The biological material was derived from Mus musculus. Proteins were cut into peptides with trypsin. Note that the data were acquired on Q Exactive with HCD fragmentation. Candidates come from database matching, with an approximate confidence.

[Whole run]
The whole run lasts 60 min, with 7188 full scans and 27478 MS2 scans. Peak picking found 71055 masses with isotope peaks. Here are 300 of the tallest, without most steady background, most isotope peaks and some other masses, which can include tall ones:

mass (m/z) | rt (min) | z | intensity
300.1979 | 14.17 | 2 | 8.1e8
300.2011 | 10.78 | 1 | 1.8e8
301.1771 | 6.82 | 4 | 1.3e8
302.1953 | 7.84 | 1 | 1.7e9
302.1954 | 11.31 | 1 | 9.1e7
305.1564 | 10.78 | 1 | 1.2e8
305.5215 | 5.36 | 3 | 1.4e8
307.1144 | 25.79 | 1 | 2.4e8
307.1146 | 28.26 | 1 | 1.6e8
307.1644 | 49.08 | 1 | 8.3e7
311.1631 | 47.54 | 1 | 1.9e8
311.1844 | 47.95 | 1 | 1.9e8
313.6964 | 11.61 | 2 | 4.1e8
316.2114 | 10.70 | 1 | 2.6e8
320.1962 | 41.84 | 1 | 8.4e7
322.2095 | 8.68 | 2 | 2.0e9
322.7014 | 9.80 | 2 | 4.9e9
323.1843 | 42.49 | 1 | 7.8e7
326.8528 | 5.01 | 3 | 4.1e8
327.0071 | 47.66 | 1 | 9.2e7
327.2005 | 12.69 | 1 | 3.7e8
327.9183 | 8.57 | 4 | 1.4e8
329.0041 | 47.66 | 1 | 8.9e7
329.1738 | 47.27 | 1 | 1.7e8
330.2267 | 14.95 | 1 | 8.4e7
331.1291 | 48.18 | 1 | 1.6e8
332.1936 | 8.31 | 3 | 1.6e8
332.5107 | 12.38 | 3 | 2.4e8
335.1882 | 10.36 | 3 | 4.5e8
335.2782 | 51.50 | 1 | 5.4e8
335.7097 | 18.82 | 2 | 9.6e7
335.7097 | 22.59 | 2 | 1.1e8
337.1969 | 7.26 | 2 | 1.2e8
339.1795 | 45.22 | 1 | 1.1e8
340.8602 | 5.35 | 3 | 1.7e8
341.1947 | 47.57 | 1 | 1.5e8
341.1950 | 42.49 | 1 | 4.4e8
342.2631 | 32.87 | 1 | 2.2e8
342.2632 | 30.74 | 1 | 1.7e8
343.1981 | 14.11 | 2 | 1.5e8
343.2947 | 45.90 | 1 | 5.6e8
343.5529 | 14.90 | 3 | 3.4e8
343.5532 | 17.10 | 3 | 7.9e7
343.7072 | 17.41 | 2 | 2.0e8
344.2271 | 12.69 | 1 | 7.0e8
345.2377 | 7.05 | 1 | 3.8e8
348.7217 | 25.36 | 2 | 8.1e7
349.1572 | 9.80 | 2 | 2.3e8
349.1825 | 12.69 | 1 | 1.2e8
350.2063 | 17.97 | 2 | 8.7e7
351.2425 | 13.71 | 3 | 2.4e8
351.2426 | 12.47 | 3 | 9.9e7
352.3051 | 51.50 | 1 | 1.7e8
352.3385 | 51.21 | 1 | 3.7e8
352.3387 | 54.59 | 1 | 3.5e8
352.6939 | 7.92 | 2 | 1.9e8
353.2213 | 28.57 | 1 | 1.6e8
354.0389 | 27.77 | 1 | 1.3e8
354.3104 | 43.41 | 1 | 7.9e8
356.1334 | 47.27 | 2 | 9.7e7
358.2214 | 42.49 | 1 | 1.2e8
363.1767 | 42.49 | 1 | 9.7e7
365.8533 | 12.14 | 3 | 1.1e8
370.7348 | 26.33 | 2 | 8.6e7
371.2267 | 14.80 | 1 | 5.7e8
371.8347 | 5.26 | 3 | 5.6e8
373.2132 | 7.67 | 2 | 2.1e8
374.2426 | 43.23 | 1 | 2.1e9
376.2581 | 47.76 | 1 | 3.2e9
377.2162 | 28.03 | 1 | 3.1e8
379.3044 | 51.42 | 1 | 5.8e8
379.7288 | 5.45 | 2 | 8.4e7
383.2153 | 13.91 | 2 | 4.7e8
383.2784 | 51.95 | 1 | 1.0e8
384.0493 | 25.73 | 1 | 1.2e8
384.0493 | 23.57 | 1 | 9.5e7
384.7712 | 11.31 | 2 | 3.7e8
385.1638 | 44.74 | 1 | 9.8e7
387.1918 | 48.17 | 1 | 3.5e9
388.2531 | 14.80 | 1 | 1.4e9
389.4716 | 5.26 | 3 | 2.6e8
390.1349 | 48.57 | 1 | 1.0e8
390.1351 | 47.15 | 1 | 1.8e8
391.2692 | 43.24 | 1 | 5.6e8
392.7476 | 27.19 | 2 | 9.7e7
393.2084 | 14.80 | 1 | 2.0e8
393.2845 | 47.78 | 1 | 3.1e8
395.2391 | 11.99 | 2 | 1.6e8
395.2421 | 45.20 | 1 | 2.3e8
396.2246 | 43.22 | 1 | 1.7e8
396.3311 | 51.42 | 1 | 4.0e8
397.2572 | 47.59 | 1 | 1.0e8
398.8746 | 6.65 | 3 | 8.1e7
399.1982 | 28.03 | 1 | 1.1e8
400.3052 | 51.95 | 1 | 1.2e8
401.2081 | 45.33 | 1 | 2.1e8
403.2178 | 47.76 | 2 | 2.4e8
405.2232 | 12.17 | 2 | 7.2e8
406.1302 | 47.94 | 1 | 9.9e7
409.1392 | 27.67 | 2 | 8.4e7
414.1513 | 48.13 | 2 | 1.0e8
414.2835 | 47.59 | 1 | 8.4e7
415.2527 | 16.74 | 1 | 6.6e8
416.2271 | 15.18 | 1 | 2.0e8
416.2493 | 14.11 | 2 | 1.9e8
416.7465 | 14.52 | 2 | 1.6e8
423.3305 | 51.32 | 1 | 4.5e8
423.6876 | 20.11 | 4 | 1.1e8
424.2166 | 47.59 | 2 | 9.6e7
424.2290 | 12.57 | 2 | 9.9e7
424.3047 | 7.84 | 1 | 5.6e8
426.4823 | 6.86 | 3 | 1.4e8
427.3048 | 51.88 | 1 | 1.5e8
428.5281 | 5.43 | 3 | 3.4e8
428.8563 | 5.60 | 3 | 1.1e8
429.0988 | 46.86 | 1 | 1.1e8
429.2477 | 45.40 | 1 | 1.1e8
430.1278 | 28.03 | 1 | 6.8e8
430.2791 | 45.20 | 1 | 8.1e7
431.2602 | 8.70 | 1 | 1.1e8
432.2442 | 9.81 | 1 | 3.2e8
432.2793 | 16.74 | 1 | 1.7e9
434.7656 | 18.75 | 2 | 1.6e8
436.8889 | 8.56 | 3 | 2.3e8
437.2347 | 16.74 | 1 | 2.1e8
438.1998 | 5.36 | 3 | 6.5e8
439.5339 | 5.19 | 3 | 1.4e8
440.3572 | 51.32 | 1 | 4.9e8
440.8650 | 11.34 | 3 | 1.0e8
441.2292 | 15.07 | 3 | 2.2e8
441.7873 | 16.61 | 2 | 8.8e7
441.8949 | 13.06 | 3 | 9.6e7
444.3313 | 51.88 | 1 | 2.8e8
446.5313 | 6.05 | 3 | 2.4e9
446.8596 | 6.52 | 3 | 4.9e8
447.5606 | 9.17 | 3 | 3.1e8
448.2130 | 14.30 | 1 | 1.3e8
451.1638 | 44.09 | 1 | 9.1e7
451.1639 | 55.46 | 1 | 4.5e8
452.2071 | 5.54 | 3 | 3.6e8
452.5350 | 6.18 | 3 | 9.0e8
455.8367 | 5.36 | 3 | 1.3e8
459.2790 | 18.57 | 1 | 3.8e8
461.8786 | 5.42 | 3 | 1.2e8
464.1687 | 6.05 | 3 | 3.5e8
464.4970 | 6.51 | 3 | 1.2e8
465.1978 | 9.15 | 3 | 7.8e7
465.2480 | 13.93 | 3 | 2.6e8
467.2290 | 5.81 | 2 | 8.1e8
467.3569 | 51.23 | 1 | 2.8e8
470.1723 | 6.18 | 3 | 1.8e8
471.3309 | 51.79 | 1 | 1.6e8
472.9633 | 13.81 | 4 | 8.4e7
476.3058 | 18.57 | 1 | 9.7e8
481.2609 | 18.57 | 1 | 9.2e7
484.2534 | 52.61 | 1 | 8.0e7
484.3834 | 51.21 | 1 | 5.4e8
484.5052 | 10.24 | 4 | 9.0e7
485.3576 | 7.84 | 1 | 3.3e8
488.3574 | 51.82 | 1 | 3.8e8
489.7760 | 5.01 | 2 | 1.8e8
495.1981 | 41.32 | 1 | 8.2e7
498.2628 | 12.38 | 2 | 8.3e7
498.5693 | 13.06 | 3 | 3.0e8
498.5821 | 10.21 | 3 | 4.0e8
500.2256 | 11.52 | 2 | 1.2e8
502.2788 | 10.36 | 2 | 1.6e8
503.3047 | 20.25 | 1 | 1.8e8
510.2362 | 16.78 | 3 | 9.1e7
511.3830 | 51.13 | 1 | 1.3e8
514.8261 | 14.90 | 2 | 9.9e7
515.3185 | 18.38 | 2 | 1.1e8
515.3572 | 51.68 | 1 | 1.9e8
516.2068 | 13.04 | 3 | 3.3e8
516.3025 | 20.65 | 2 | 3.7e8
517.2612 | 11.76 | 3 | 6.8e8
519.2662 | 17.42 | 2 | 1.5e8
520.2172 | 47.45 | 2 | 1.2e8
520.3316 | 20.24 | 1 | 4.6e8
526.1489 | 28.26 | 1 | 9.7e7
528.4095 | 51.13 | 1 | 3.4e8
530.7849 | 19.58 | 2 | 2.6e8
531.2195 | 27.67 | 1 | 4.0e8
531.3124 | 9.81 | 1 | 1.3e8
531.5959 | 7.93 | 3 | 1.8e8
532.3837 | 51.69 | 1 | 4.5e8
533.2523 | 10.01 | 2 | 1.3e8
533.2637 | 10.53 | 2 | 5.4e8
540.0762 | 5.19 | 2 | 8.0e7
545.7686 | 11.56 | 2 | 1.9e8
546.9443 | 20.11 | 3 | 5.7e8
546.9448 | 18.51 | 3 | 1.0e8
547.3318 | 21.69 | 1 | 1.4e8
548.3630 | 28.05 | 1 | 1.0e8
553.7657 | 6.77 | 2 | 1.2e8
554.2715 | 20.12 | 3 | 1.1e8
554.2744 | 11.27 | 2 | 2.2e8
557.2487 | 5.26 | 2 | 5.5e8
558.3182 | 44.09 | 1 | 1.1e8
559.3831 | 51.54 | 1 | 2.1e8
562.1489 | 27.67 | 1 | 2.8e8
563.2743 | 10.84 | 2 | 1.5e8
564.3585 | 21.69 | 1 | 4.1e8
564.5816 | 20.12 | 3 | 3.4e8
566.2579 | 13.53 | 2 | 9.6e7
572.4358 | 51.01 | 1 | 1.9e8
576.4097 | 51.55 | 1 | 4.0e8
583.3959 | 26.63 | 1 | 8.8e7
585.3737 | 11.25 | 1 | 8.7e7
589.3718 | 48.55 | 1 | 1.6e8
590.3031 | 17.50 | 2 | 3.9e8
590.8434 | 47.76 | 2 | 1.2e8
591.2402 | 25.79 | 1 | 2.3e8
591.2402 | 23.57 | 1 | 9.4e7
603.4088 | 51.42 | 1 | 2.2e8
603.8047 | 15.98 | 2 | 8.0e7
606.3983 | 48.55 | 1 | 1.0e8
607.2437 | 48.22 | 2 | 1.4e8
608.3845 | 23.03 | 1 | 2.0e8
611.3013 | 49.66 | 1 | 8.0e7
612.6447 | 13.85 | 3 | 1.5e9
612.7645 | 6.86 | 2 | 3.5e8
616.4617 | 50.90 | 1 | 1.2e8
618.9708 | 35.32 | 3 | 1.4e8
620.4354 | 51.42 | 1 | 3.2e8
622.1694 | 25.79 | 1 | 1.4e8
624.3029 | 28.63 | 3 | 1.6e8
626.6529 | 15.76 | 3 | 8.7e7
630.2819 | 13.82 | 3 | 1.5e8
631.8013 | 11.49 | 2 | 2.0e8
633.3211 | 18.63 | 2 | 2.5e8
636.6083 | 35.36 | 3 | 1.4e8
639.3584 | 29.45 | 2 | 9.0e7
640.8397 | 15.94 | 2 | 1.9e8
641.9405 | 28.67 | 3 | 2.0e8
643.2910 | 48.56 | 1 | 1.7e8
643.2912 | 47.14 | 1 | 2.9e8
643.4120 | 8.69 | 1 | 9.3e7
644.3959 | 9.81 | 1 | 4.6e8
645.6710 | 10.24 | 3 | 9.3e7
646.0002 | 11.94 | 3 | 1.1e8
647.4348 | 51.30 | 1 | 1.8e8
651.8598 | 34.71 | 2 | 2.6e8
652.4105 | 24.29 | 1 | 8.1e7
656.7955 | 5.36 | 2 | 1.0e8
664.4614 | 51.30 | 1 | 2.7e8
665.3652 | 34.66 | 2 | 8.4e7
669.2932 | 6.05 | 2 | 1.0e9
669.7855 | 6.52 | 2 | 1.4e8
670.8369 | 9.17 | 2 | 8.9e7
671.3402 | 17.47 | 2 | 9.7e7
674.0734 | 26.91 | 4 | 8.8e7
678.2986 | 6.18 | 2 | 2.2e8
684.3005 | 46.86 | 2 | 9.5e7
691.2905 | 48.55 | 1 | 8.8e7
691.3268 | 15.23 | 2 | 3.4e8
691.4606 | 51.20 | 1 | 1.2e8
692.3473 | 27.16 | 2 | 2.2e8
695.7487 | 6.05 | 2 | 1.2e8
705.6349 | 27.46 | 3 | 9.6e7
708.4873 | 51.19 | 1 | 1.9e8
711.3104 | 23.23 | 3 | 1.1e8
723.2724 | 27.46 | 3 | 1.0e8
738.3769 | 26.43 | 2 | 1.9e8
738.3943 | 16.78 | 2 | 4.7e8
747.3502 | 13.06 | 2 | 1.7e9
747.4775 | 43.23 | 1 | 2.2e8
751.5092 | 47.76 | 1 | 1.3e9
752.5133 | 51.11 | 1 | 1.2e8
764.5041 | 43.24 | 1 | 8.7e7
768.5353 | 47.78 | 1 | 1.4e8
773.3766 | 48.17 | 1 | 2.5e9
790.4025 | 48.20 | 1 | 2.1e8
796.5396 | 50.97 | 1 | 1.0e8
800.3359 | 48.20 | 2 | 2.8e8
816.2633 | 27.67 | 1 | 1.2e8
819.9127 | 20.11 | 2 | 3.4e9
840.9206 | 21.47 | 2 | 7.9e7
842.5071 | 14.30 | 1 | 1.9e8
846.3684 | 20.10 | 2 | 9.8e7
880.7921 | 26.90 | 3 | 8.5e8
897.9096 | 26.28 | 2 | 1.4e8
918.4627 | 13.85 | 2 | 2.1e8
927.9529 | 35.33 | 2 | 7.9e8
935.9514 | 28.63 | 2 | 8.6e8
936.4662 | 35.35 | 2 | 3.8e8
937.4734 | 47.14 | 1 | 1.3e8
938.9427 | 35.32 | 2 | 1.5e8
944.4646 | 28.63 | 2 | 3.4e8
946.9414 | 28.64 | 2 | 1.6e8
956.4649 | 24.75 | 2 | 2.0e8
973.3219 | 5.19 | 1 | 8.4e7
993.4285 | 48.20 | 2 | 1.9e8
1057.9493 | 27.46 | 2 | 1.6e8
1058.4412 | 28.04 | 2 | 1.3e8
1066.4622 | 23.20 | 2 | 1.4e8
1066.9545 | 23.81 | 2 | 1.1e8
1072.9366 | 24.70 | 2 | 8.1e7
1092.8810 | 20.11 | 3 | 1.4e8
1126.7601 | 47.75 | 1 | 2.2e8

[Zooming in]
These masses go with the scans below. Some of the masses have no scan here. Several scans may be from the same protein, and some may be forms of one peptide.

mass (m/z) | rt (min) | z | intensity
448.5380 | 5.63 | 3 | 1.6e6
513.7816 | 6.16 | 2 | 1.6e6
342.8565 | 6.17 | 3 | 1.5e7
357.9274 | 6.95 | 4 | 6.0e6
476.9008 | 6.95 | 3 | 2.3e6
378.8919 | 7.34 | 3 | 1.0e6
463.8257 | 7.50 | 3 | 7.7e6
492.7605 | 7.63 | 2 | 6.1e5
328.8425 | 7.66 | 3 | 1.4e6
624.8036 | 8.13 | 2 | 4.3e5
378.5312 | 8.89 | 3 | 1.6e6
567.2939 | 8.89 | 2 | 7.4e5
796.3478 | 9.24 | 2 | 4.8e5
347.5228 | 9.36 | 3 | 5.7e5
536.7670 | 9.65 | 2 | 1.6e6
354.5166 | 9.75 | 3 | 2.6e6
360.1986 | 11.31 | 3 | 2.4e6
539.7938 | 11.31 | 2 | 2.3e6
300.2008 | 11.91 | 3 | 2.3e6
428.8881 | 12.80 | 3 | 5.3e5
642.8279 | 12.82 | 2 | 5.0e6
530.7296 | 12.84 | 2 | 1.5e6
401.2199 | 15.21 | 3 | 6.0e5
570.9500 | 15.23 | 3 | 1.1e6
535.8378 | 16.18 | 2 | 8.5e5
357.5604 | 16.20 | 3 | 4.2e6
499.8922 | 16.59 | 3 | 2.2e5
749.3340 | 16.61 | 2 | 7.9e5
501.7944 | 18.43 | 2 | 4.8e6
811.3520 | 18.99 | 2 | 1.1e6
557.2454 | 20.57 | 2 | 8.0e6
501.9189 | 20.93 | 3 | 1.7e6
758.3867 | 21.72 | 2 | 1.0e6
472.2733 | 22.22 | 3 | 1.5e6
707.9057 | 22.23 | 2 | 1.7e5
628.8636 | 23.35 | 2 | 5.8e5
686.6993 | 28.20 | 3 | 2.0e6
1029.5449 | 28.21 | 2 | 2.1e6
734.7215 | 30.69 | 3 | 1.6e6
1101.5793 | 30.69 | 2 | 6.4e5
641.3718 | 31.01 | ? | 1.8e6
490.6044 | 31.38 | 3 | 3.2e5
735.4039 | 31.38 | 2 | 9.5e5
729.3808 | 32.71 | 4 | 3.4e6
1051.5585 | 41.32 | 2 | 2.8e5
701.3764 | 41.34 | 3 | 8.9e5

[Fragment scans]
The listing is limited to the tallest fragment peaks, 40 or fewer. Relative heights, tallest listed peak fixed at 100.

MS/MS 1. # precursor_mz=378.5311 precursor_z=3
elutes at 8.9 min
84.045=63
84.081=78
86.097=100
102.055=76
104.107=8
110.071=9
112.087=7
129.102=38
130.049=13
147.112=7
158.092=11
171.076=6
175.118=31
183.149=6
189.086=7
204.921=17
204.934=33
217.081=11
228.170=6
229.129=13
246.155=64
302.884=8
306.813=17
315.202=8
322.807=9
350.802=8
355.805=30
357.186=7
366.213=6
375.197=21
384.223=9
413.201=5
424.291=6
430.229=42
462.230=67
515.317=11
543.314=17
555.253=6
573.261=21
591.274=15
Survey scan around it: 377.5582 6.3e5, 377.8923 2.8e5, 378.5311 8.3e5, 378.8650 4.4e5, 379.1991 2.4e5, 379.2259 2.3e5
Fragment annotation: y1 175.118 | y2 246.155 | y3 375.197 | y4 462.230 | y5 591.274 | b2 228.170 | b3 315.202 | b4 430.229 | b5 543.314 | y1-NH3 158.092 | y2-NH3 229.129 | y3-H2O 357.186 | y5-H2O 573.261 | b4-NH3 413.201 | a5 515.317 | int ES-CO 189.086 | int ES 217.081 | imm(E-H2O) 84.045 | imm(K-NH3) 84.081 | imm(L/I) 86.097 | imm(E) 102.055 | imm(R-NH3) 112.087
Match: KVSDLESEAR [almost certain, 99%]
Source protein: Laminin subunit gamma-1 (Lamc1, P02468)

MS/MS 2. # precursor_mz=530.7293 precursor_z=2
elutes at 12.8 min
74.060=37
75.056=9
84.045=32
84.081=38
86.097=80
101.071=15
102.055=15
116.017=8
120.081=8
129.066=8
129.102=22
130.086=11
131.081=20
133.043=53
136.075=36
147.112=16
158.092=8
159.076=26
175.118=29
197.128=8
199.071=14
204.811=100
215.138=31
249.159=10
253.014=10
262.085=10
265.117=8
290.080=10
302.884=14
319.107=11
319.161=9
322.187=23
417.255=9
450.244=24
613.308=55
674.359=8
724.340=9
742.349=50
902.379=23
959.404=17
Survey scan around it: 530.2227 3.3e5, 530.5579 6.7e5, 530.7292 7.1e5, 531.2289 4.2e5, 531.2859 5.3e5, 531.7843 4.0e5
Fragment annotation: y1 175.118 | y2 322.187 | y3 450.244 | y4 613.308 | y5 742.349 | y6 902.379 | y7 959.404 | b2 159.076 | b3 319.107 | y1-NH3 158.092 | y5-H2O 724.340 | a1 74.060 | a2 131.081 | int C[Carbamidomethyl]E-CO 262.085 | int C[Carbamidomethyl]E 290.080 | imm(E-H2O) 84.045 | imm(Q) 101.071 | imm(E) 102.055 | imm(F) 120.081 | imm(C(cam)) 133.043 | imm(Y) 136.075
Match: TGC[Carbamidomethyl]EYQFR [almost certain, 99%]
Source protein: Titin (Ttn, A2ASS6)

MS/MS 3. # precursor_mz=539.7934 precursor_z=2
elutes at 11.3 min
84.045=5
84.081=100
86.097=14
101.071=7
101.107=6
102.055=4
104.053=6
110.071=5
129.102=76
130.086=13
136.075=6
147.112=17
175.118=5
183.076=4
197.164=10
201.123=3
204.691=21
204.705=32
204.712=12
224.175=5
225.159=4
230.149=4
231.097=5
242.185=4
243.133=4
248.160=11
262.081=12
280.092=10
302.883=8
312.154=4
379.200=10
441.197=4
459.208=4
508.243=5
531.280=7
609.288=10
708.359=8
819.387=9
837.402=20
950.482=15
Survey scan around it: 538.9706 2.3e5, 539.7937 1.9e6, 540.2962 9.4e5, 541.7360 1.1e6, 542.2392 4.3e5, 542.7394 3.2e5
Fragment annotation: y1 147.112 | y2 248.160 | y3 379.200 | y4 508.243 | y5 609.288 | y6 708.359 | y7 837.402 | y8 950.482 | b2 242.185 | y1-H2O 129.102 | y1-NH3 130.086 | y2-H2O 230.149 | y7-H2O 819.387 | b2-H2O 224.175 | b2-NH3 225.159 | a1 101.107 | p-NH3(2+) 531.280 | int EVTE 459.208 | imm(E-H2O) 84.045 | imm(K-NH3) 84.081 | imm(L/I) 86.097 | imm(E) 102.055 | imm(M) 104.053
Match: KLEVTEMTK [almost certain, 99%]
Source protein: Titin (Ttn, A2ASS6)

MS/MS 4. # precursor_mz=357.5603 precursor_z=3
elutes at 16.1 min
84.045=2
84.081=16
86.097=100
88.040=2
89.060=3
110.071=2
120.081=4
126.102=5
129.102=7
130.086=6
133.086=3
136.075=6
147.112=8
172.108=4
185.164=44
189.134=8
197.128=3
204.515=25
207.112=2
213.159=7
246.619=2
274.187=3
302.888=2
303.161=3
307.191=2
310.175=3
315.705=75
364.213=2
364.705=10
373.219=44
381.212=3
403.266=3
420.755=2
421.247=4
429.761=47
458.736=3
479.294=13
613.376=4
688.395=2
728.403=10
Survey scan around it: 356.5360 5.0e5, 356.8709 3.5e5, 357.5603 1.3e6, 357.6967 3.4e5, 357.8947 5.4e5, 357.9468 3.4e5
Fragment annotation: y1 147.112 | y5(2+) 315.705 | y6(2+) 373.219 | y7(2+) 429.761 | y8(2+) 479.294 | b2 213.159 | y1-H2O 129.102 | y1-NH3 130.086 | y5-NH3 613.376 | y5-NH3(2+) 307.191 | y6-NH3 728.403 | y6-H2O(2+) 364.213 | y6-NH3(2+) 364.705 | y7-H2O(2+) 420.755 | y7-NH3(2+) 421.247 | a2 185.164 | imm(Q-NH3) 84.045 | imm(K-NH3) 84.081 | imm(L/I) 86.097 | imm(D) 88.040
Match: IVLDKRAQK [almost certain, 98%]
Source protein: DNA-directed RNA polymerase I subunit RPA2 (Polr1b, P70700)

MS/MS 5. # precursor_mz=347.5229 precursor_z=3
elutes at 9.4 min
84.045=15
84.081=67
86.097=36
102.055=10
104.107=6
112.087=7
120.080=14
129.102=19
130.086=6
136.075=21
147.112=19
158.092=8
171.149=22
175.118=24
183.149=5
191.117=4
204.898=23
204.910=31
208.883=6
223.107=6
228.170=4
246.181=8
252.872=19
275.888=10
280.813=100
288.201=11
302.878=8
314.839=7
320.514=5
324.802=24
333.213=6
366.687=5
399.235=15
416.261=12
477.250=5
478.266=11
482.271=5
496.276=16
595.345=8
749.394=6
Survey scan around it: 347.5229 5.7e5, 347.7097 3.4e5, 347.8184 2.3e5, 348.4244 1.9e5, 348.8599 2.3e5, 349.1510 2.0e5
Fragment annotation: y1 175.118 | y2 288.201 | y3 416.261 | b2 228.170 | b4 478.266 | y1-NH3 158.092 | y3-NH3 399.235 | y6-CH4SO 749.394 | imm(Q-NH3) 84.045 | imm(K-NH3) 84.081 | imm(L/I) 86.097 | imm(R-NH3) 112.087 | imm(Y) 136.075
Match: KVSYM[Oxidation]QLR [almost certain, 99%]
Source protein: Desmoplakin (Dsp, E9Q557)

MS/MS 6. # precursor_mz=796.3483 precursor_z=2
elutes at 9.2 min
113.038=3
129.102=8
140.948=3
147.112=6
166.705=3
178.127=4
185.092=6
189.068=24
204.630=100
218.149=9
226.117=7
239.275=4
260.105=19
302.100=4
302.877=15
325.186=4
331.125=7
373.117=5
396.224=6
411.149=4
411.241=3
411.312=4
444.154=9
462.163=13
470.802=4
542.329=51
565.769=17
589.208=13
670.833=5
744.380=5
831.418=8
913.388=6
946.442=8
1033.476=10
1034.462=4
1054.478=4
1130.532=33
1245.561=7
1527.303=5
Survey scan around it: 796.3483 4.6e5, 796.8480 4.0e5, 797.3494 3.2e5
Fragment annotation: y1 147.112 | y2 218.149 | y5 542.329 | y7 744.380 | y8 831.418 | y9 946.442 | y10 1033.476 | y11 1130.532 | y11(2+) 565.769 | y12 1245.561 | b2 189.068 | b3 260.105 | b5 462.163 | y1-H2O 129.102 | b5-H2O 444.154 | int PS 185.092 | int PQ 226.117 | int PQV 325.186 | int GASD 331.125 | int PQVA 396.224 | int PSDSSD 589.208
Match: MGASDPSDSSDPQVAK [almost certain, 99%]
Source protein: Titin (Ttn, A2ASS6)

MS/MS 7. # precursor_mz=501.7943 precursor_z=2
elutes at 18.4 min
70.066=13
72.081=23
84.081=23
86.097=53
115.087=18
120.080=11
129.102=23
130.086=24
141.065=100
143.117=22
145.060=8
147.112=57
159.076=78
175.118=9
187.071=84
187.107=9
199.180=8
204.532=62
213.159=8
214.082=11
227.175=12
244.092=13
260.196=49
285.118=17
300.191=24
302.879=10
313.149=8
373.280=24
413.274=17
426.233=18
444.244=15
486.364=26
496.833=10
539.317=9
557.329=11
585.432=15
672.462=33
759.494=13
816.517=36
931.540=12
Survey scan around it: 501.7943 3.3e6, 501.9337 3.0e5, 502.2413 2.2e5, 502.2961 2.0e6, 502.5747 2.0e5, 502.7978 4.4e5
Fragment annotation: y1 147.112 | y2 260.196 | y3 373.280 | y4 486.364 | y5 585.432 | y6 672.462 | y7 759.494 | y8 816.517 | y9 931.540 | b2 187.071 | b3 244.092 | y1-H2O 129.102 | y1-NH3 130.086 | a2 159.076 | int GS 145.060 | int SV 187.107 | int LI-CO 199.180 | int VL 213.159 | int LI 227.175 | int SVL 300.191 | int SVLI 413.274 | imm(V) 72.081 | imm(K-NH3) 84.081 | imm(L/I) 86.097
Match: ADGSSVLIIK [almost certain, 99%]
Source protein: Titin (Ttn, A2ASS6)

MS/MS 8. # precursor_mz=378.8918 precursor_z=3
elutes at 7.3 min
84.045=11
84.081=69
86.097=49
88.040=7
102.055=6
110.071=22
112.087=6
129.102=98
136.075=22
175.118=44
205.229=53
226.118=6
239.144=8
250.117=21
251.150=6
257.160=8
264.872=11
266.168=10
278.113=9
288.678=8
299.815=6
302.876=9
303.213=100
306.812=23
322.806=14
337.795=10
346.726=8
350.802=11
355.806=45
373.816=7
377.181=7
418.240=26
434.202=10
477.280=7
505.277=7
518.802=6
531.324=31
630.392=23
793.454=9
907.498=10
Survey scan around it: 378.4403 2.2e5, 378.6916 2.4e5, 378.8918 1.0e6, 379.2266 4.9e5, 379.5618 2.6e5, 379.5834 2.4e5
Fragment annotation: y1 175.118 | y2 303.213 | y3 418.240 | y4 531.324 | y4(2+) 266.168 | y5 630.392 | y6 793.454 | y7 907.498 | b4 505.277 | y4-H2O(2+) 257.160 | a4 477.280 | int NY-CO 250.117 | int NY 278.113 | int NYV 377.181 | imm(K-NH3) 84.081 | imm(L/I) 86.097 | imm(D) 88.040 | imm(R-NH3) 112.087 | imm(Y) 136.075
Match: VKNYVIDKR [almost certain, 99%]
Source protein: Titin (Ttn, A2ASS6)

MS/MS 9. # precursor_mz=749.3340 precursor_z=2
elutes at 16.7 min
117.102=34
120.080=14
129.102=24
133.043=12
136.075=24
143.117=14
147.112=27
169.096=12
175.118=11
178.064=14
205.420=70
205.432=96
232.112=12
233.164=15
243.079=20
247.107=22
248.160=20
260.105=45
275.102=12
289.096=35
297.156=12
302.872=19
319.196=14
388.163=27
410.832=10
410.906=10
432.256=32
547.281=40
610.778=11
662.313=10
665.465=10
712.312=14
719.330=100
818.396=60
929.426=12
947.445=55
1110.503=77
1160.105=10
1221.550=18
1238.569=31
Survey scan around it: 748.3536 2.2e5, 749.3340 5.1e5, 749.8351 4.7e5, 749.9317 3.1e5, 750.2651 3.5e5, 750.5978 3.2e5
Fragment annotation: y1 175.118 | y4 432.256 | y5 547.281 | y6 662.313 | y7 719.330 | y8 818.396 | y9 947.445 | y10 1110.503 | y11 1238.569 | b2 260.105 | b3 388.163 | y9-H2O 929.426 | y11-H2O(2+) 610.778 | a2 232.112 | int C[Carbamidomethyl]Q 289.096 | imm(C(cam)) 133.043 | imm(Y) 136.075
Match: VC[Carbamidomethyl]QYEVGDDLSGR [almost certain, 99%]
Source protein: Spectrin alpha chain, non-erythrocytic 1 (Sptan1, A3KGU9)

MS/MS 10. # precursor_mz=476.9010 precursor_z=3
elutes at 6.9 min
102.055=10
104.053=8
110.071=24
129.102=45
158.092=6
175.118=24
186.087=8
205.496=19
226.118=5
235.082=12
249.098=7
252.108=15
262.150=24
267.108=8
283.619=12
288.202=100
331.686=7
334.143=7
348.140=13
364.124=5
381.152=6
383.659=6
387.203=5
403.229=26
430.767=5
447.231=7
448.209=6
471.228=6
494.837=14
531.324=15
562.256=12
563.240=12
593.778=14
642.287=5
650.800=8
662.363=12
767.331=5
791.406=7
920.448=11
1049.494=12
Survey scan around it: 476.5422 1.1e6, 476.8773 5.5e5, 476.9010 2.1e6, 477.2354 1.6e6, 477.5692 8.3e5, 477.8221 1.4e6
Fragment annotation: y1 175.118 | y2 288.202 | y3 403.229 | y4 531.324 | y5 662.363 | y5(2+) 331.686 | y6 791.406 | y7 920.448 | y8 1049.494 | y9(2+) 593.778 | y10(2+) 650.800 | b6 767.331 | y1-NH3 158.092 | y6-H2O(2+) 387.203 | y10-NH3(2+) 642.287 | b2-NH3 226.118 | p-NH3(3+) 471.228 | int HE-H2O 249.098 | int NH 252.108 | int HE 267.108 | int NHE 381.152 | imm(E) 102.055 | imm(M) 104.053 | imm(H) 110.071
Match: KNHEEEMKDLR [almost certain, 99%]
Source protein: Keratin, type I cytoskeletal 10 (KRT10, P13645, Homo sapiens) (or a close relative), a common contaminant

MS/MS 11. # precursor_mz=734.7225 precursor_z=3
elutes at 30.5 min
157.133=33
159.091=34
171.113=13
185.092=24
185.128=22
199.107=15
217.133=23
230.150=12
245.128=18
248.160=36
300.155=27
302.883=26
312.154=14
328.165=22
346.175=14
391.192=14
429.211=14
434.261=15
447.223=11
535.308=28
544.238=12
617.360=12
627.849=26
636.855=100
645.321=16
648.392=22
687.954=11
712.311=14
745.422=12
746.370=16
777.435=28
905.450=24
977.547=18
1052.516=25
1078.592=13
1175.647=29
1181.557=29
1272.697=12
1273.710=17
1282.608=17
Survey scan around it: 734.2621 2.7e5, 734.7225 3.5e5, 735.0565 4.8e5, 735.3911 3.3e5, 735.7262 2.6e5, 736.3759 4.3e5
Fragment annotation: y2 248.160 | y4 434.261 | y5 535.308 | y6 648.392 | y7 777.435 | y9 977.547 | y10 1078.592 | y11 1175.647 | y12 1272.697 | y12(2+) 636.855 | b2 185.128 | b3 300.155 | b6 645.321 | b7 746.370 | y2-H2O 230.150 | y12-H2O(2+) 627.849 | a2 157.133 | int TP-CO 171.113 | int PS 185.092 | int TP 199.107 | int PF-CO 217.133 | int PF 245.128 | int PFT-H2O 328.165 | int PFT 346.175 | int PFTT 447.223 | y12+i 1273.710
Match: ALDPFTTPSPPTSLEITSVTK [almost certain, 98%]
Source protein: Titin (Ttn, A2ASS6)

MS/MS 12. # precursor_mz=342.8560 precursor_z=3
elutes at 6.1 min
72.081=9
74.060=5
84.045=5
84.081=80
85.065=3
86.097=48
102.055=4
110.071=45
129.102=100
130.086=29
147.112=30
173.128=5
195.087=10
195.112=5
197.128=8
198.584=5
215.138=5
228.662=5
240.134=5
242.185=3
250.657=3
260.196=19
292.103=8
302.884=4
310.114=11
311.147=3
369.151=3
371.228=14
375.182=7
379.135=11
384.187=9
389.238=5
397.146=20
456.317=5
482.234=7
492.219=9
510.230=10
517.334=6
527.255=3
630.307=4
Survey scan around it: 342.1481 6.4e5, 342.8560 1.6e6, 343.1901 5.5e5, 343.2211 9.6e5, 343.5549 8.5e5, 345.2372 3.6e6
Fragment annotation: y1 147.112 | y1(2+) 74.060 | y2 260.196 | y3 389.238 | y4 517.334 | b2 195.087 | b3 310.114 | b4 397.146 | b5 510.230 | b7(2+) 384.187 | y1-H2O 129.102 | y1-NH3 130.086 | y2-H2O 242.185 | y3-H2O 371.228 | y4-NH3(2+) 250.657 | b3-H2O 292.103 | b4-H2O 379.135 | b5-H2O 492.219 | b7-H2O(2+) 375.182 | a4 369.151 | a5 482.234 | imm(E-H2O) 84.045 | imm(K-NH3) 84.081 | imm(L/I) 86.097 | imm(E) 102.055 | imm(H) 110.071
Match: HGDSLKEIK [almost certain, 99%]
Source protein: Keratin, type II cytoskeletal 2 epidermal (KRT2, P35908, Homo sapiens) (or a close relative), a common contaminant

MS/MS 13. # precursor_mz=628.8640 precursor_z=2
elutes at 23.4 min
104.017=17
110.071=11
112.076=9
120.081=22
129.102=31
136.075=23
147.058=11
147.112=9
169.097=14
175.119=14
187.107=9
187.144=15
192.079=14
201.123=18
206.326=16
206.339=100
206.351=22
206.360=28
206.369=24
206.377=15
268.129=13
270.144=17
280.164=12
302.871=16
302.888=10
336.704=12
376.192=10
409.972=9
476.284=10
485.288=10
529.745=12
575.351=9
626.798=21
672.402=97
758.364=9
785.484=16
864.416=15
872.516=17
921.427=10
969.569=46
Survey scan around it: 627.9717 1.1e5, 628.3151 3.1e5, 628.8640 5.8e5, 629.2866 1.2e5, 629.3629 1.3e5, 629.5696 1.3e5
Fragment annotation: y1 175.119 | y4 476.284 | y5 575.351 | y6 672.402 | y6(2+) 336.704 | y7 785.484 | y8 872.516 | y9 969.569 | y9(2+) 485.288 | b2 187.107 | b2-H2O 169.097 | b3-H2O 270.144
Match: VSTPSLPVSLTR [almost certain, 99%]
Source protein: Muscular LMNA-interacting protein (Mlip, Q5FW52)

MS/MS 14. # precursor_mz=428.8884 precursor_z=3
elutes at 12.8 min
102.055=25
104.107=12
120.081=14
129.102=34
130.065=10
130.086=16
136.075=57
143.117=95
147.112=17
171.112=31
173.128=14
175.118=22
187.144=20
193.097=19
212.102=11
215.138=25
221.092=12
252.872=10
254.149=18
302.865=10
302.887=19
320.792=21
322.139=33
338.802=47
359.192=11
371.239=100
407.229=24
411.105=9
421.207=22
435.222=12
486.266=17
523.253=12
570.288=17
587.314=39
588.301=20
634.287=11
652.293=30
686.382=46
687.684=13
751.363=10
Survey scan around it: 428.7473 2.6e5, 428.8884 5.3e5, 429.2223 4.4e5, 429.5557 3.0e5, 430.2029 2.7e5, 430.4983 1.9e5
Fragment annotation: y1 147.112 | y4 523.253 | y5 652.293 | y6 751.363 | b2 215.138 | b4 435.222 | y1-H2O 129.102 | y1-NH3 130.086 | y3-NH3 359.192 | y5-H2O 634.287 | b3-H2O 254.149 | a2 187.144 | a4 407.229 | int TGY 322.139 | int TGYV 421.207 | imm(E) 102.055 | imm(Y) 136.075
Match: ITGYVVEM[Oxidation]QTK [almost certain, 99%]
Source protein: Titin (Ttn, A2ASS6)

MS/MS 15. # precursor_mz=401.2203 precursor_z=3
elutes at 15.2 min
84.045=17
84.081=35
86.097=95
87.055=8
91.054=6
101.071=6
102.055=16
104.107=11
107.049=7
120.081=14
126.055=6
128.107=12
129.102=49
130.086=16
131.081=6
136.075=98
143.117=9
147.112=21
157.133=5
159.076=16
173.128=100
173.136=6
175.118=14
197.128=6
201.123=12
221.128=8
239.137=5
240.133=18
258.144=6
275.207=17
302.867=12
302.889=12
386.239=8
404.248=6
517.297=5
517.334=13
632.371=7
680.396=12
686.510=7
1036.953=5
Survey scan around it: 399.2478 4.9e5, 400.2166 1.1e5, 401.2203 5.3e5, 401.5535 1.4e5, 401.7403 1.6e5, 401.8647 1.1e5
Fragment annotation: y1 147.112 | y2 275.207 | y3 404.248 | y4 517.334 | y5 680.396 | b2 201.123 | y1-H2O 129.102 | y1-NH3 130.086 | y3-H2O 386.239 | a2 173.128 | int TG-CO 131.081 | int TG 159.076 | int EK-H2O 240.133 | int EK 258.144 | imm(E-H2O) 84.045 | imm(K-NH3) 84.081 | imm(L/I) 86.097 | imm(E) 102.055 | imm(Y) 136.075
Match: SITGYYLEKK [almost certain, 99%]
Source protein: Titin (Ttn, A2ASS6)

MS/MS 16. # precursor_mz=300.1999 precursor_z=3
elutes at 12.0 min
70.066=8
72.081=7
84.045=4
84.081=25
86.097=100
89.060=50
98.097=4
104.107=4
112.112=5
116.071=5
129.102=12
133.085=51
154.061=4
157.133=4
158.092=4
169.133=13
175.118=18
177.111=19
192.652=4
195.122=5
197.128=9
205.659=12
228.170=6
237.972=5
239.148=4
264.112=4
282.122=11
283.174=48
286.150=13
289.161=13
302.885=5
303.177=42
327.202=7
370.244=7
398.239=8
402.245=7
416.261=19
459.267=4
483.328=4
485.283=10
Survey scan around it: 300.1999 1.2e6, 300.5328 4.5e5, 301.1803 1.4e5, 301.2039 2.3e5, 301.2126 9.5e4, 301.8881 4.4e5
Fragment annotation: y1 175.118 | y2 303.177 | y3 416.261 | b5 483.328 | y1-NH3 158.092 | y2-NH3 286.150 | int KGLA 370.244 | imm(Q-NH3) 84.045 | imm(K-NH3) 84.081 | imm(L/I) 86.097
Match: LKGLALQR [about even, 40%]; or anything else [about even, 60%]

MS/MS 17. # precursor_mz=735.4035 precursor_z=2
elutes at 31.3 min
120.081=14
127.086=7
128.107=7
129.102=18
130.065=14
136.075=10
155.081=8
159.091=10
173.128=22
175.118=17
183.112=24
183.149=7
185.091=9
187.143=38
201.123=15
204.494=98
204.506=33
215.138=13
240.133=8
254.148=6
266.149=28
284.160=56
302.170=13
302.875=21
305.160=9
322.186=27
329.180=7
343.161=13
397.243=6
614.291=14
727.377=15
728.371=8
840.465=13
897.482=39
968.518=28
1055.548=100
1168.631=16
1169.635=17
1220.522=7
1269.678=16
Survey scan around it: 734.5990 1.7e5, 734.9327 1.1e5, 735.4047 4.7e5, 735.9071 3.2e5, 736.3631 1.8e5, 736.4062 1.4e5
Fragment annotation: y1 175.118 | y2 322.186 | y4 614.291 | y5 727.377 | y6 840.465 | y7 897.482 | y8 968.518 | y9 1055.548 | y10 1168.631 | y11 1269.678 | b2 201.123 | b3 302.170 | y2-NH3 305.160 | b2-H2O 183.112 | b3-H2O 284.160 | b4-H2O 397.243 | a2 173.128 | int TI-CO 187.143 | int TI 215.138 | int ISAG 329.180 | imm(F) 120.081 | imm(Y) 136.075 | y10+i 1169.635
Match: VTTISAGLIYEFR [almost certain, 99%]
Source protein: Titin (Ttn, A2ASS6)

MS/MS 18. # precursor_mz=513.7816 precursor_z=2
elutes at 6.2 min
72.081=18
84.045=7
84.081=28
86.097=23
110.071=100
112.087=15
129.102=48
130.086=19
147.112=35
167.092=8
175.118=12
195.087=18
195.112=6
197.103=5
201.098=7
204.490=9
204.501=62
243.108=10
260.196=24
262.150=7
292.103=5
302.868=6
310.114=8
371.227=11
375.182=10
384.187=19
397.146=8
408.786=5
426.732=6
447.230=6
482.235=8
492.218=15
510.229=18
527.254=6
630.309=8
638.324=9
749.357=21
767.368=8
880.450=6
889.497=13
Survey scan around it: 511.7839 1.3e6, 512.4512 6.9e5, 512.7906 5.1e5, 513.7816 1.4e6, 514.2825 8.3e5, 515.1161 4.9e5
The same neutral mass as scan 12, at another charge and at about the same time. The peaks in common include scan 12's b2, b3, b4, b5, b7(2+), y1 and y2.
Fragment annotation: y1 147.112 | y2 260.196 | y8 889.497 | b2 195.087 | b3 310.114 | b4 397.146 | b5 510.229 | b6 638.324 | b7 767.368 | b7(2+) 384.187 | b8 880.450 | y1-H2O 129.102 | y1-NH3 130.086 | y3-H2O 371.227 | b3-H2O 292.103 | b5-H2O 492.218 | b7-H2O 749.357 | b7-H2O(2+) 375.182 | a2 167.092 | a5 482.235 | imm(E-H2O) 84.045 | imm(K-NH3) 84.081 | imm(L/I) 86.097 | imm(H) 110.071
Match: HGDSLKEIK [almost certain, 99%]
Source protein: Keratin, type II cytoskeletal 2 epidermal (KRT2, P35908, Homo sapiens) (or a close relative), a common contaminant

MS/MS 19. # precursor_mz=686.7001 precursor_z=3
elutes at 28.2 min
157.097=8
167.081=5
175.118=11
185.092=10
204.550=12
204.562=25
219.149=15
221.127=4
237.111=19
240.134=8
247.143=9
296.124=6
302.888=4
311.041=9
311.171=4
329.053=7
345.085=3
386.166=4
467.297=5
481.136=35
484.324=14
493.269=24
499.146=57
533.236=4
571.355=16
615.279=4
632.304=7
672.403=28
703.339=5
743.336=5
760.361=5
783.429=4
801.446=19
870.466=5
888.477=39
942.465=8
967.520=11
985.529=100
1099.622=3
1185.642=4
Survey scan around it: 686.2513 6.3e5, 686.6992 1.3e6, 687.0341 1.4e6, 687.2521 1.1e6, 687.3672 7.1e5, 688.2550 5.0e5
Fragment annotation: y1 175.118 | y4 484.324 | y5 571.355 | y6 672.403 | y7 801.446 | y8 888.477 | y9 985.529 | y9(2+) 493.269 | y11 1185.642 | b2 247.143 | b6 632.304 | b7 703.339 | b8 760.361 | y4-NH3 467.297 | y7-H2O 783.429 | y8-H2O 870.466 | y9-H2O 967.520 | b6-NH3 615.279 | b8-NH3 743.336 | b10-H2O 942.465 | a2 219.149 | int PS-CO 157.097 | int PS-H2O 167.081 | int PS 185.092 | int AENA 386.166
Match: VFAENAAGLSLPSETSPLVR [almost certain, 99%]
Source protein: Titin (Ttn, A2ASS6)

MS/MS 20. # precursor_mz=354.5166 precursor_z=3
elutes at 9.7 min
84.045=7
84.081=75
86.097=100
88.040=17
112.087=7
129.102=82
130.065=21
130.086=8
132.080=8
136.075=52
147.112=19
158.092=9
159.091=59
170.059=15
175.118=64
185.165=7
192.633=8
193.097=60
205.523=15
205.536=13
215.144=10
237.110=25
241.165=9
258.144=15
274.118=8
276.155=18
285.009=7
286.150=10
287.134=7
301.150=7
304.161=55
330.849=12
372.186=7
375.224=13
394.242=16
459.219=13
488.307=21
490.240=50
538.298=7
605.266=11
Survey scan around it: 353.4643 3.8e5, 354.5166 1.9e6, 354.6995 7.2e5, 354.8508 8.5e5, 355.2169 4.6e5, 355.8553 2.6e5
Fragment annotation: y1 175.118 | y2 304.161 | y3 490.240 | y4 605.266 | y1-NH3 158.092 | y2-H2O 286.150 | y2-NH3 287.134 | y3-NH3(2+) 237.110 | imm(E-H2O) 84.045 | imm(K-NH3) 84.081 | imm(L/I) 86.097 | imm(D) 88.040 | imm(R-NH3) 112.087 | imm(W) 159.091
Match: LKGSADWER [almost certain, 98%]
Source protein: Titin (Ttn, A2ASS6)

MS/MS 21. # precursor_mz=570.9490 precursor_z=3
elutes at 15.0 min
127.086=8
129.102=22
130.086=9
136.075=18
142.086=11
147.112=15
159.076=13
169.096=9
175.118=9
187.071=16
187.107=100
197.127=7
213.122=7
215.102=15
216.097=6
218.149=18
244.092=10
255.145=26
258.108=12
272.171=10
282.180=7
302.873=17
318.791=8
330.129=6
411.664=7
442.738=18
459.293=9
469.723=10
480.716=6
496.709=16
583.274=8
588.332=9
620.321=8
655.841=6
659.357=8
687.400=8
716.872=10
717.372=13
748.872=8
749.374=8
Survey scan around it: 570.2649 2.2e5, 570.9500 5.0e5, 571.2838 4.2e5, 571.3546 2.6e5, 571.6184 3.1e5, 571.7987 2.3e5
Fragment annotation: y1 147.112 | y2 218.149 | y4 459.293 | y5 588.332 | y6 687.400 | y10(2+) 620.321 | y11(2+) 655.841 | y13(2+) 748.872 | b2 215.102 | b3 330.129 | y1-H2O 129.102 | y1-NH3 130.086 | y13-CH4SO(2+) 716.872 | a2 187.107 | int DA-CO 159.076 | int DA 187.071 | int DAA 258.108 | imm(Y) 136.075 | y13-CH4SO(2+)+i 717.372 | y13(2+)+i 749.374
Match: DVDAAYM[Oxidation]NKVELQAK [highly likely, 90%]
Source protein: Keratin, type II cytoskeletal 6A (KRT6A, P02538, Homo sapiens) (or a close relative), a common contaminant

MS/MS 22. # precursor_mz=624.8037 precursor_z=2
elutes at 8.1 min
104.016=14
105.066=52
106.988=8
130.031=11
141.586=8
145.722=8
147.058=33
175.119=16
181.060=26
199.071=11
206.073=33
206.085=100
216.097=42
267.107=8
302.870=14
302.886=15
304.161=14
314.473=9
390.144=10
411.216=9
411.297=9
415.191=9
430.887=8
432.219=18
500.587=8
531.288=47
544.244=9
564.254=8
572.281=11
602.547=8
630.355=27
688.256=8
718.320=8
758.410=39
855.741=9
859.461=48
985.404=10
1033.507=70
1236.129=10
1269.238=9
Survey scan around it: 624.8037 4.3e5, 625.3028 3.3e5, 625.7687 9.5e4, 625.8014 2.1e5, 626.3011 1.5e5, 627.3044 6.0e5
Fragment annotation: y1 175.119 | y2 304.161 | y3 432.219 | y4 531.288 | y5 630.355 | y6 758.410 | y7 859.461 | y8 1033.507 | b2 216.097 | b3 390.144 | b6 718.320 | y3-NH3 415.191 | y9-H2O(2+) 572.281 | b2-NH3 199.071
Match: SQC[Propionamide]TQVVQER [highly likely, 90%]
Source protein: Desmoplakin (Dsp, E9Q557)

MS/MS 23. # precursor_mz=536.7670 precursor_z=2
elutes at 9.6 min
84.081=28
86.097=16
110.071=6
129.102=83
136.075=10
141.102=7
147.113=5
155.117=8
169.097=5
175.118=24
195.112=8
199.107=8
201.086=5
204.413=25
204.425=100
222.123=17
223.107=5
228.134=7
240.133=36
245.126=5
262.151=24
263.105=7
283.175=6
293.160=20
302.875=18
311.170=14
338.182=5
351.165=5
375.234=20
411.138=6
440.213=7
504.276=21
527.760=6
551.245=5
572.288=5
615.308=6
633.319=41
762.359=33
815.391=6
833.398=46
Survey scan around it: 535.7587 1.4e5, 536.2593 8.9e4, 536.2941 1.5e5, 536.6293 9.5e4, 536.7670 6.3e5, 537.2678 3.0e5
Fragment annotation: y1 175.118 | y2 262.151 | y3 375.234 | y4 504.276 | y5 633.319 | y6 762.359 | y7 833.398 | b2 240.133 | b3 311.170 | b4 440.213 | y2-NH3 245.126 | y5-H2O 615.308 | y7-H2O 815.391 | b2-H2O 222.123 | b2-NH3 223.107 | b3-H2O 293.160 | b5-H2O 551.245 | a3 283.175 | p-H2O(2+) 527.760 | int AE 201.086 | imm(K-NH3) 84.081 | imm(L/I) 86.097
Match: [Gln->pyro-Glu]-QKAEEELSR [almost certain, 99%]
Source protein: Desmoplakin (Dsp, E9Q557)

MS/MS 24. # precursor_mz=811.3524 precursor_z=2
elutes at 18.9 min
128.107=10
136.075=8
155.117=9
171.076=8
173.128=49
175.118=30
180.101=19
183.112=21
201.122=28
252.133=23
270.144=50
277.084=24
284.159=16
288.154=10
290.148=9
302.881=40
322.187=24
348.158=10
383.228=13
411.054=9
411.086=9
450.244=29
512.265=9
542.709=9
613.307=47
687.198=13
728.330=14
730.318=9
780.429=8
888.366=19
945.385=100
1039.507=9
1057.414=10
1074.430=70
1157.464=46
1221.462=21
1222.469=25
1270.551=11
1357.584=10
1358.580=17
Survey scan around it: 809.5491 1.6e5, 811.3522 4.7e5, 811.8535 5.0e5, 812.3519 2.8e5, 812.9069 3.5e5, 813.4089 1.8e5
Fragment annotation: y1 175.118 | y2 322.187 | y3 450.244 | y4 613.307 | y5 728.330 | y6 888.366 | y7 945.385 | y8 1074.430 | y9 1221.462 | b2 201.122 | b3 288.154 | y9-CH4SO 1157.464 | y10-CH4SO 1270.551 | y11-CH4SO 1357.584 | b2-H2O 183.112 | b3-H2O 270.144 | b4-H2O 383.228 | a2 173.128 | int M[Oxidation]E 277.084 | int SLM[Oxidation] 348.158 | imm(Y) 136.075 | y9+i 1222.469 | y11-CH4SO+i 1358.580
Match: VTSLM[Oxidation]EGC[Carbamidomethyl]DYQFR [almost certain, 99%]
Source protein: Titin (Ttn, A2ASS6)

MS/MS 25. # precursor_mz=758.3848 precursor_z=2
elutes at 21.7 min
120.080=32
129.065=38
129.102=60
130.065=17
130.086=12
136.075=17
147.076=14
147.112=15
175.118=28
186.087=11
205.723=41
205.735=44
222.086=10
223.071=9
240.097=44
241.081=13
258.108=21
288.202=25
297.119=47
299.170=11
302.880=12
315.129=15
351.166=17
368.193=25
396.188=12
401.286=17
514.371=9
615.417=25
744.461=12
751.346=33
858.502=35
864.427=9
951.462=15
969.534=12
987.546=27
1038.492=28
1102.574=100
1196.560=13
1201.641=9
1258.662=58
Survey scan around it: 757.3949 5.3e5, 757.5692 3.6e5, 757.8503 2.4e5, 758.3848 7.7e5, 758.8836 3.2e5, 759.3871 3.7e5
Fragment annotation: y1 175.118 | y2 288.202 | y3 401.286 | y4 514.371 | y5 615.417 | y6 744.461 | y7 858.502 | y8 987.546 | y9 1102.574 | y10 1201.641 | y11 1258.662 | b2 258.108 | b3 315.129 | y8-H2O 969.534 | b2-H2O 240.097 | b2-NH3 241.081 | b3-H2O 297.119 | b4-H2O 396.188 | int QG 186.087
Match: EQGVDENETLLLR [almost certain, 99%]
Source protein: Talin-2 (Tln2, Q71LX4)

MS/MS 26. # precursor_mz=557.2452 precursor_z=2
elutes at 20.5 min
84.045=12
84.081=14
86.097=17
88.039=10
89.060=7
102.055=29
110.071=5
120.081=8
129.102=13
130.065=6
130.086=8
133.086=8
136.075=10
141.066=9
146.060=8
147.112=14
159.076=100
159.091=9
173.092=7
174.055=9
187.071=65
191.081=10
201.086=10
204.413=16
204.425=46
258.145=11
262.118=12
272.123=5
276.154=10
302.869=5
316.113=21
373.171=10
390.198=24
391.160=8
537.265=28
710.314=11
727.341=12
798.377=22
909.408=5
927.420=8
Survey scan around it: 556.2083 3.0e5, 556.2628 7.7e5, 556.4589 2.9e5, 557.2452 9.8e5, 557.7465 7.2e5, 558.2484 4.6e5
Fragment annotation: no assignments
Match: not identified

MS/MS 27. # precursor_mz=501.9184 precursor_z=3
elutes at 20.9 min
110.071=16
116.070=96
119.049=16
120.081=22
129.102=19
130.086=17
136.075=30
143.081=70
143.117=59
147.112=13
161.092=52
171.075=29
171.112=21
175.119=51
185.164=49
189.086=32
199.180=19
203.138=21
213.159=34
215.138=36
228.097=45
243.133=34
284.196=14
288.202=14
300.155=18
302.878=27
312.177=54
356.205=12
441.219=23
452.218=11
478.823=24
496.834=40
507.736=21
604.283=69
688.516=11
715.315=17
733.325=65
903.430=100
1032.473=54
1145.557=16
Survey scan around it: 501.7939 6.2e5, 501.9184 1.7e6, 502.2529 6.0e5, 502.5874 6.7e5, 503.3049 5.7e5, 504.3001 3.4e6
Fragment annotation: y1 175.119 | y2 312.177 | y3 441.219 | y4 604.283 | y5 733.325 | y7 903.430 | y7(2+) 452.218 | y8 1032.473 | y9 1145.557 | b2 189.086 | y5-H2O 715.315 | y8-H2O(2+) 507.736 | b2-H2O 171.075 | b3-H2O 228.097 | a2 161.092 | int GL-CO 143.117 | int GL 171.112 | int IE-CO 215.138 | int IE 243.133 | int GLI 284.196 | int IEG 300.155 | imm(H) 110.071 | imm(Y) 136.075
Match: STGLIEGLEYEHR [almost certain, 99%]
Source protein: Titin (Ttn, A2ASS6)

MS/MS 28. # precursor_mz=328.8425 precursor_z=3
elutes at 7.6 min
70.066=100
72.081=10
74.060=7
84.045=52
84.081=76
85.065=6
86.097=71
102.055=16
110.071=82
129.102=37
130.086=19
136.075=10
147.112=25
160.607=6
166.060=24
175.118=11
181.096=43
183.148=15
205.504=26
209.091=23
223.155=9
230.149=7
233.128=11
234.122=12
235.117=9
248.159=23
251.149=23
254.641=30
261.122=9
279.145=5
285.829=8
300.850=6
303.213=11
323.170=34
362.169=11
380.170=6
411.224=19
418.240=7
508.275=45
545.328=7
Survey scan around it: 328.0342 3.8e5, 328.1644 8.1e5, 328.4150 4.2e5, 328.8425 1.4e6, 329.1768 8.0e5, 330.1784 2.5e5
Fragment annotation: y1 147.112 | y1(2+) 74.060 | y2 248.159 | y3 411.224 | y4 508.275 | y4(2+) 254.641 | y5(2+) 323.170 | y7(3+) 285.829 | y1-H2O 129.102 | y1-NH3 130.086 | y2-H2O 230.149 | b2-H2O 209.091 | a1 102.055 | int IH-CO 223.155 | int PY-CO 233.128 | int HP 235.117 | int IH 251.149 | int PY 261.122 | int PYT 362.169 | imm(P) 70.066 | imm(E-H2O) 84.045 | imm(K-NH3) 84.081 | imm(L/I) 86.097 | imm(H) 110.071 | imm(Y) 136.075
Match: EPIHPYTK [almost certain, 99%]
Source protein: Titin (Ttn, A2ASS6)

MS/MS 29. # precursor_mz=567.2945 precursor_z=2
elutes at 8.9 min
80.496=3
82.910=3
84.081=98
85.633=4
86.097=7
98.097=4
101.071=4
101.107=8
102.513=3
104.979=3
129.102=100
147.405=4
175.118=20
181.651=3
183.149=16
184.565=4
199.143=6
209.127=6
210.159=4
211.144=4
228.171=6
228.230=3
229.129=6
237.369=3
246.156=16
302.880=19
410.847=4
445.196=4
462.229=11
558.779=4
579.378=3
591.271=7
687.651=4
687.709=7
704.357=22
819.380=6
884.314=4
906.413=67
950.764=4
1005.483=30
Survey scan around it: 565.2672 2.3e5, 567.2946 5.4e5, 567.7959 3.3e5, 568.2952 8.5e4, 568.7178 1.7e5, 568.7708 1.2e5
Same neutral mass as scan 1, in a different charge state and at about the same time. Recurring here: that scan's b2, y1, y2, y4 and y5.
Fragment annotation: y1 175.118 | y2 246.156 | y4 462.229 | y5 591.271 | y6 704.357 | y7 819.380 | y8 906.413 | y9 1005.483 | b2 228.171 | y2-NH3 229.129 | b2-H2O 210.159 | b2-NH3 211.144 | a1 101.107 | p-NH3(2+) 558.779 | imm(K-NH3) 84.081 | imm(L/I) 86.097
Match: KVSDLESEAR [almost certain, 99%]
Source protein: Laminin subunit gamma-1 (Lamc1, P02468)

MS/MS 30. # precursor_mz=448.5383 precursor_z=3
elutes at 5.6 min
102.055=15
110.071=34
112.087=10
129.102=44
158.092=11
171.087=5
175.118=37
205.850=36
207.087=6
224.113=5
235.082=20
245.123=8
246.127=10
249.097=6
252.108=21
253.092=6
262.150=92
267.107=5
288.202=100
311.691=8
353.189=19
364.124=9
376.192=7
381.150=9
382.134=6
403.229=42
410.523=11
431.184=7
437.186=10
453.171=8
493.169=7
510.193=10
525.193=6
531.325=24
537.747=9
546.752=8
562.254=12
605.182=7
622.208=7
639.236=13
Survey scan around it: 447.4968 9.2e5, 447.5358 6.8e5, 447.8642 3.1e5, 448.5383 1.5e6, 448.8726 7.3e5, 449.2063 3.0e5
Fragment annotation: y1 175.118 | y2 288.202 | y3 403.229 | y5(2+) 353.189 | y8(2+) 546.752 | y9(3+) 410.523 | b2 252.108 | b3 381.150 | b4 510.193 | b5 639.236 | y1-NH3 158.092 | y8-H2O(2+) 537.747 | b2-NH3 235.082 | b3-NH3 364.124 | b4-NH3 493.169 | b5-NH3 622.208 | a2 224.113 | int HE-H2O 249.097 | int HE 267.107 | int HEEE 525.193 | imm(E) 102.055 | imm(H) 110.071 | imm(R-NH3) 112.087
Match: NHEEEMK[Carbamyl]DLR [about even, 40%]; or anything else [about even, 60%]
Source protein: Keratin, type I cytoskeletal 10 (KRT10, P13645, Homo sapiens) (or a close relative), a common contaminant, if the peptide is right

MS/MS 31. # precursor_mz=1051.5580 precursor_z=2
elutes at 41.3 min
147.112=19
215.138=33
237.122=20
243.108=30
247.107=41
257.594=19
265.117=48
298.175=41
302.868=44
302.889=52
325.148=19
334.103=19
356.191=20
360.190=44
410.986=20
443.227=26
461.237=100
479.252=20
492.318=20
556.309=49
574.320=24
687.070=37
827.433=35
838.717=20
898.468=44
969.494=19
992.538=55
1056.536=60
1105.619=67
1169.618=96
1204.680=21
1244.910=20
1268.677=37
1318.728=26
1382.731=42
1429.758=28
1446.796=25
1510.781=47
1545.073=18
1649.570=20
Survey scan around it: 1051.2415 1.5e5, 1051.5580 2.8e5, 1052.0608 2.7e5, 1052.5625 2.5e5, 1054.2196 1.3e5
Fragment annotation: y1 147.112 | y4 492.318 | y7 827.433 | y8 898.468 | y9 969.494 | y10 1056.536 | y11 1169.618 | y12 1268.677 | y13 1382.731 | y14 1510.781 | b2 265.117 | b4 479.252 | y10-CH4SO 992.538 | y11-CH4SO 1105.619 | y13-CH4SO 1318.728 | y14-CH4SO 1446.796 | b2-H2O 247.107 | b3-H2O 360.190 | b4-H2O 461.237 | b5-H2O 574.320 | a2 237.122 | int TL 215.138 | int QN 243.108 | int IQN 356.191
Match: YTLTIQNVLSAASM[Oxidation]TFVVK [almost certain, 99%]
Source protein: Titin (Ttn, A2ASS6)

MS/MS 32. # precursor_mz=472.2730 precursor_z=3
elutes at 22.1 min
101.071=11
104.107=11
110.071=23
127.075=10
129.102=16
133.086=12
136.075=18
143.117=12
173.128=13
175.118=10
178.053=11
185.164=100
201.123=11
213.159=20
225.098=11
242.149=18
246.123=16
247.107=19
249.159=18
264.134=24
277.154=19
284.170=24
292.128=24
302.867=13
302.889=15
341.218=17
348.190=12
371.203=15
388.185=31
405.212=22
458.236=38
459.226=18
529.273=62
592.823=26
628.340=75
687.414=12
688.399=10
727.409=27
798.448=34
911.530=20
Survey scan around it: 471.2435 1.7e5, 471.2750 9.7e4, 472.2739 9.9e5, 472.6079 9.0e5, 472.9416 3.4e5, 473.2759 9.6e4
Fragment annotation: y2 284.170 | y3 371.203 | y4 458.236 | y5 529.273 | y6 628.340 | y7 727.409 | y8 798.448 | y9 911.530 | b2 213.159 | b3 341.218 | b6 688.399 | y1-H2O 129.102 | y11-H2O(2+) 592.823 | a2 185.164 | int SH 225.098 | int IQ 242.149 | int YL-CO 249.159 | int QY-CO 264.134 | int YL 277.154 | int QY 292.128 | int YLA 348.190 | int IQY 405.212 | imm(Q) 101.071 | imm(H) 110.071 | imm(Y) 136.075
Match: VIQYLAVVASSHK [almost certain, 99%]
Source protein: Myosin-11 (Myh11, O08638)

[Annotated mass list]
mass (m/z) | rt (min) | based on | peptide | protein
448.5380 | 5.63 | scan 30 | NHEEEMK[Carbamyl]DLR (only a guess) | KRT10 of Homo sapiens (or a close relative), a contaminant, if the peptide is right
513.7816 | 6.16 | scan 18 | HGDSLKEIK | KRT2 of Homo sapiens (or a close relative), a contaminant
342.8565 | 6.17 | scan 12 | HGDSLKEIK | KRT2 of Homo sapiens (or a close relative), a contaminant
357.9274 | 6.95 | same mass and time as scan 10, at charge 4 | KNHEEEMKDLR | KRT10 of Homo sapiens (or a close relative), a contaminant
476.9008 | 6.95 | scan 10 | KNHEEEMKDLR | KRT10 of Homo sapiens (or a close relative), a contaminant
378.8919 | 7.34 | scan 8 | VKNYVIDKR | Ttn
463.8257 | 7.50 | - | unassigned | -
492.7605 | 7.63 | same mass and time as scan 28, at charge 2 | EPIHPYTK | Ttn
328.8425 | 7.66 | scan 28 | EPIHPYTK | Ttn
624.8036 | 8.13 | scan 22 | SQC[Propionamide]TQVVQER | Dsp
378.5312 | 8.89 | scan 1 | KVSDLESEAR | Lamc1
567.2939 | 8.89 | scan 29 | KVSDLESEAR | Lamc1
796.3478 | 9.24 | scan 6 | MGASDPSDSSDPQVAK | Ttn
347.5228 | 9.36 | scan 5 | KVSYM[Oxidation]QLR | Dsp
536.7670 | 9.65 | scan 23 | [Gln->pyro-Glu]-QKAEEELSR | Dsp
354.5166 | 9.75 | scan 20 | LKGSADWER | Ttn
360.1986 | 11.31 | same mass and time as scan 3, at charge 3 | KLEVTEMTK | Ttn
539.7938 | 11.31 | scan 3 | KLEVTEMTK | Ttn
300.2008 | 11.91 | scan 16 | LKGLALQR (only a guess) | -
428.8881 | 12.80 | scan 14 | ITGYVVEM[Oxidation]QTK | Ttn
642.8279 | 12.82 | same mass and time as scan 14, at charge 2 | ITGYVVEM[Oxidation]QTK | Ttn
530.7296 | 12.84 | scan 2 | TGC[Carbamidomethyl]EYQFR | Ttn
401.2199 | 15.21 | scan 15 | SITGYYLEKK | Ttn
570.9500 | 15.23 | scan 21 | DVDAAYM[Oxidation]NKVELQAK | KRT6A of Homo sapiens (or a close relative), a contaminant
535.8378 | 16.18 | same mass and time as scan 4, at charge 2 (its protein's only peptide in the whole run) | IVLDKRAQK | Polr1b (rests on one peptide)
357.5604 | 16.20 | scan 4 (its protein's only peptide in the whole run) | IVLDKRAQK | Polr1b (rests on one peptide)
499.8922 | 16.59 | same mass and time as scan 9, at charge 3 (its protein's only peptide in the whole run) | VC[Carbamidomethyl]QYEVGDDLSGR | Sptan1 (rests on one peptide)
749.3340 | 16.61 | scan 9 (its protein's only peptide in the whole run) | VC[Carbamidomethyl]QYEVGDDLSGR | Sptan1 (rests on one peptide)
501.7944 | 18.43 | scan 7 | ADGSSVLIIK | Ttn
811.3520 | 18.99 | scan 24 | VTSLM[Oxidation]EGC[Carbamidomethyl]DYQFR | Ttn
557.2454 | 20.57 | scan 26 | unassigned | -
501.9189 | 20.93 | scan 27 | STGLIEGLEYEHR | Ttn
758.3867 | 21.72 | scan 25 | EQGVDENETLLLR | Tln2
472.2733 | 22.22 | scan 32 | VIQYLAVVASSHK | Myh11
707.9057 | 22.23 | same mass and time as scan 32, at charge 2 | VIQYLAVVASSHK | Myh11
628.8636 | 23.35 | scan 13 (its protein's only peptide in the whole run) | VSTPSLPVSLTR | Mlip (rests on one peptide)
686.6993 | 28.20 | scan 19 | VFAENAAGLSLPSETSPLVR | Ttn
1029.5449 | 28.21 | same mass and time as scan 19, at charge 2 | VFAENAAGLSLPSETSPLVR | Ttn
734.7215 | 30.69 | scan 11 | ALDPFTTPSPPTSLEITSVTK | Ttn
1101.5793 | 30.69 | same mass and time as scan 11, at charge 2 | ALDPFTTPSPPTSLEITSVTK | Ttn
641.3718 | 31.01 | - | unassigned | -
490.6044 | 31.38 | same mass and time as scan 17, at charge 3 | VTTISAGLIYEFR | Ttn
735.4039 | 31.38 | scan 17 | VTTISAGLIYEFR | Ttn
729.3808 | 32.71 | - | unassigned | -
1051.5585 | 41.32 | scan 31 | YTLTIQNVLSAASM[Oxidation]TFVVK | Ttn
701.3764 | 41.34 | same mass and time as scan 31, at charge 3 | YTLTIQNVLSAASM[Oxidation]TFVVK | Ttn

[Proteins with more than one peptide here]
- Scans 2, 3, 6, 7, 8, 11, 14, 15, 17, 19, 20, 24, 27, 28 and 31: 15 peptides of Titin (Ttn, A2ASS6). These scans cover residues 18852-18859, 19930-19938, 20215-20224, 20593-20601, 20739-20748, 24096-24103, 25936-25944, 27116-27126, 27765-27785, 27846-27865, 27952-27967, 28044-28062, 28520-28532, 31091-31103 and 31782-31794 of its 35213 residues.
- Scans 5, 22 and 23: 3 peptides of Desmoplakin (Dsp, E9Q557). These scans cover residues 1583-1591, 1815-1824 and 2192-2199 of its 2883 residues.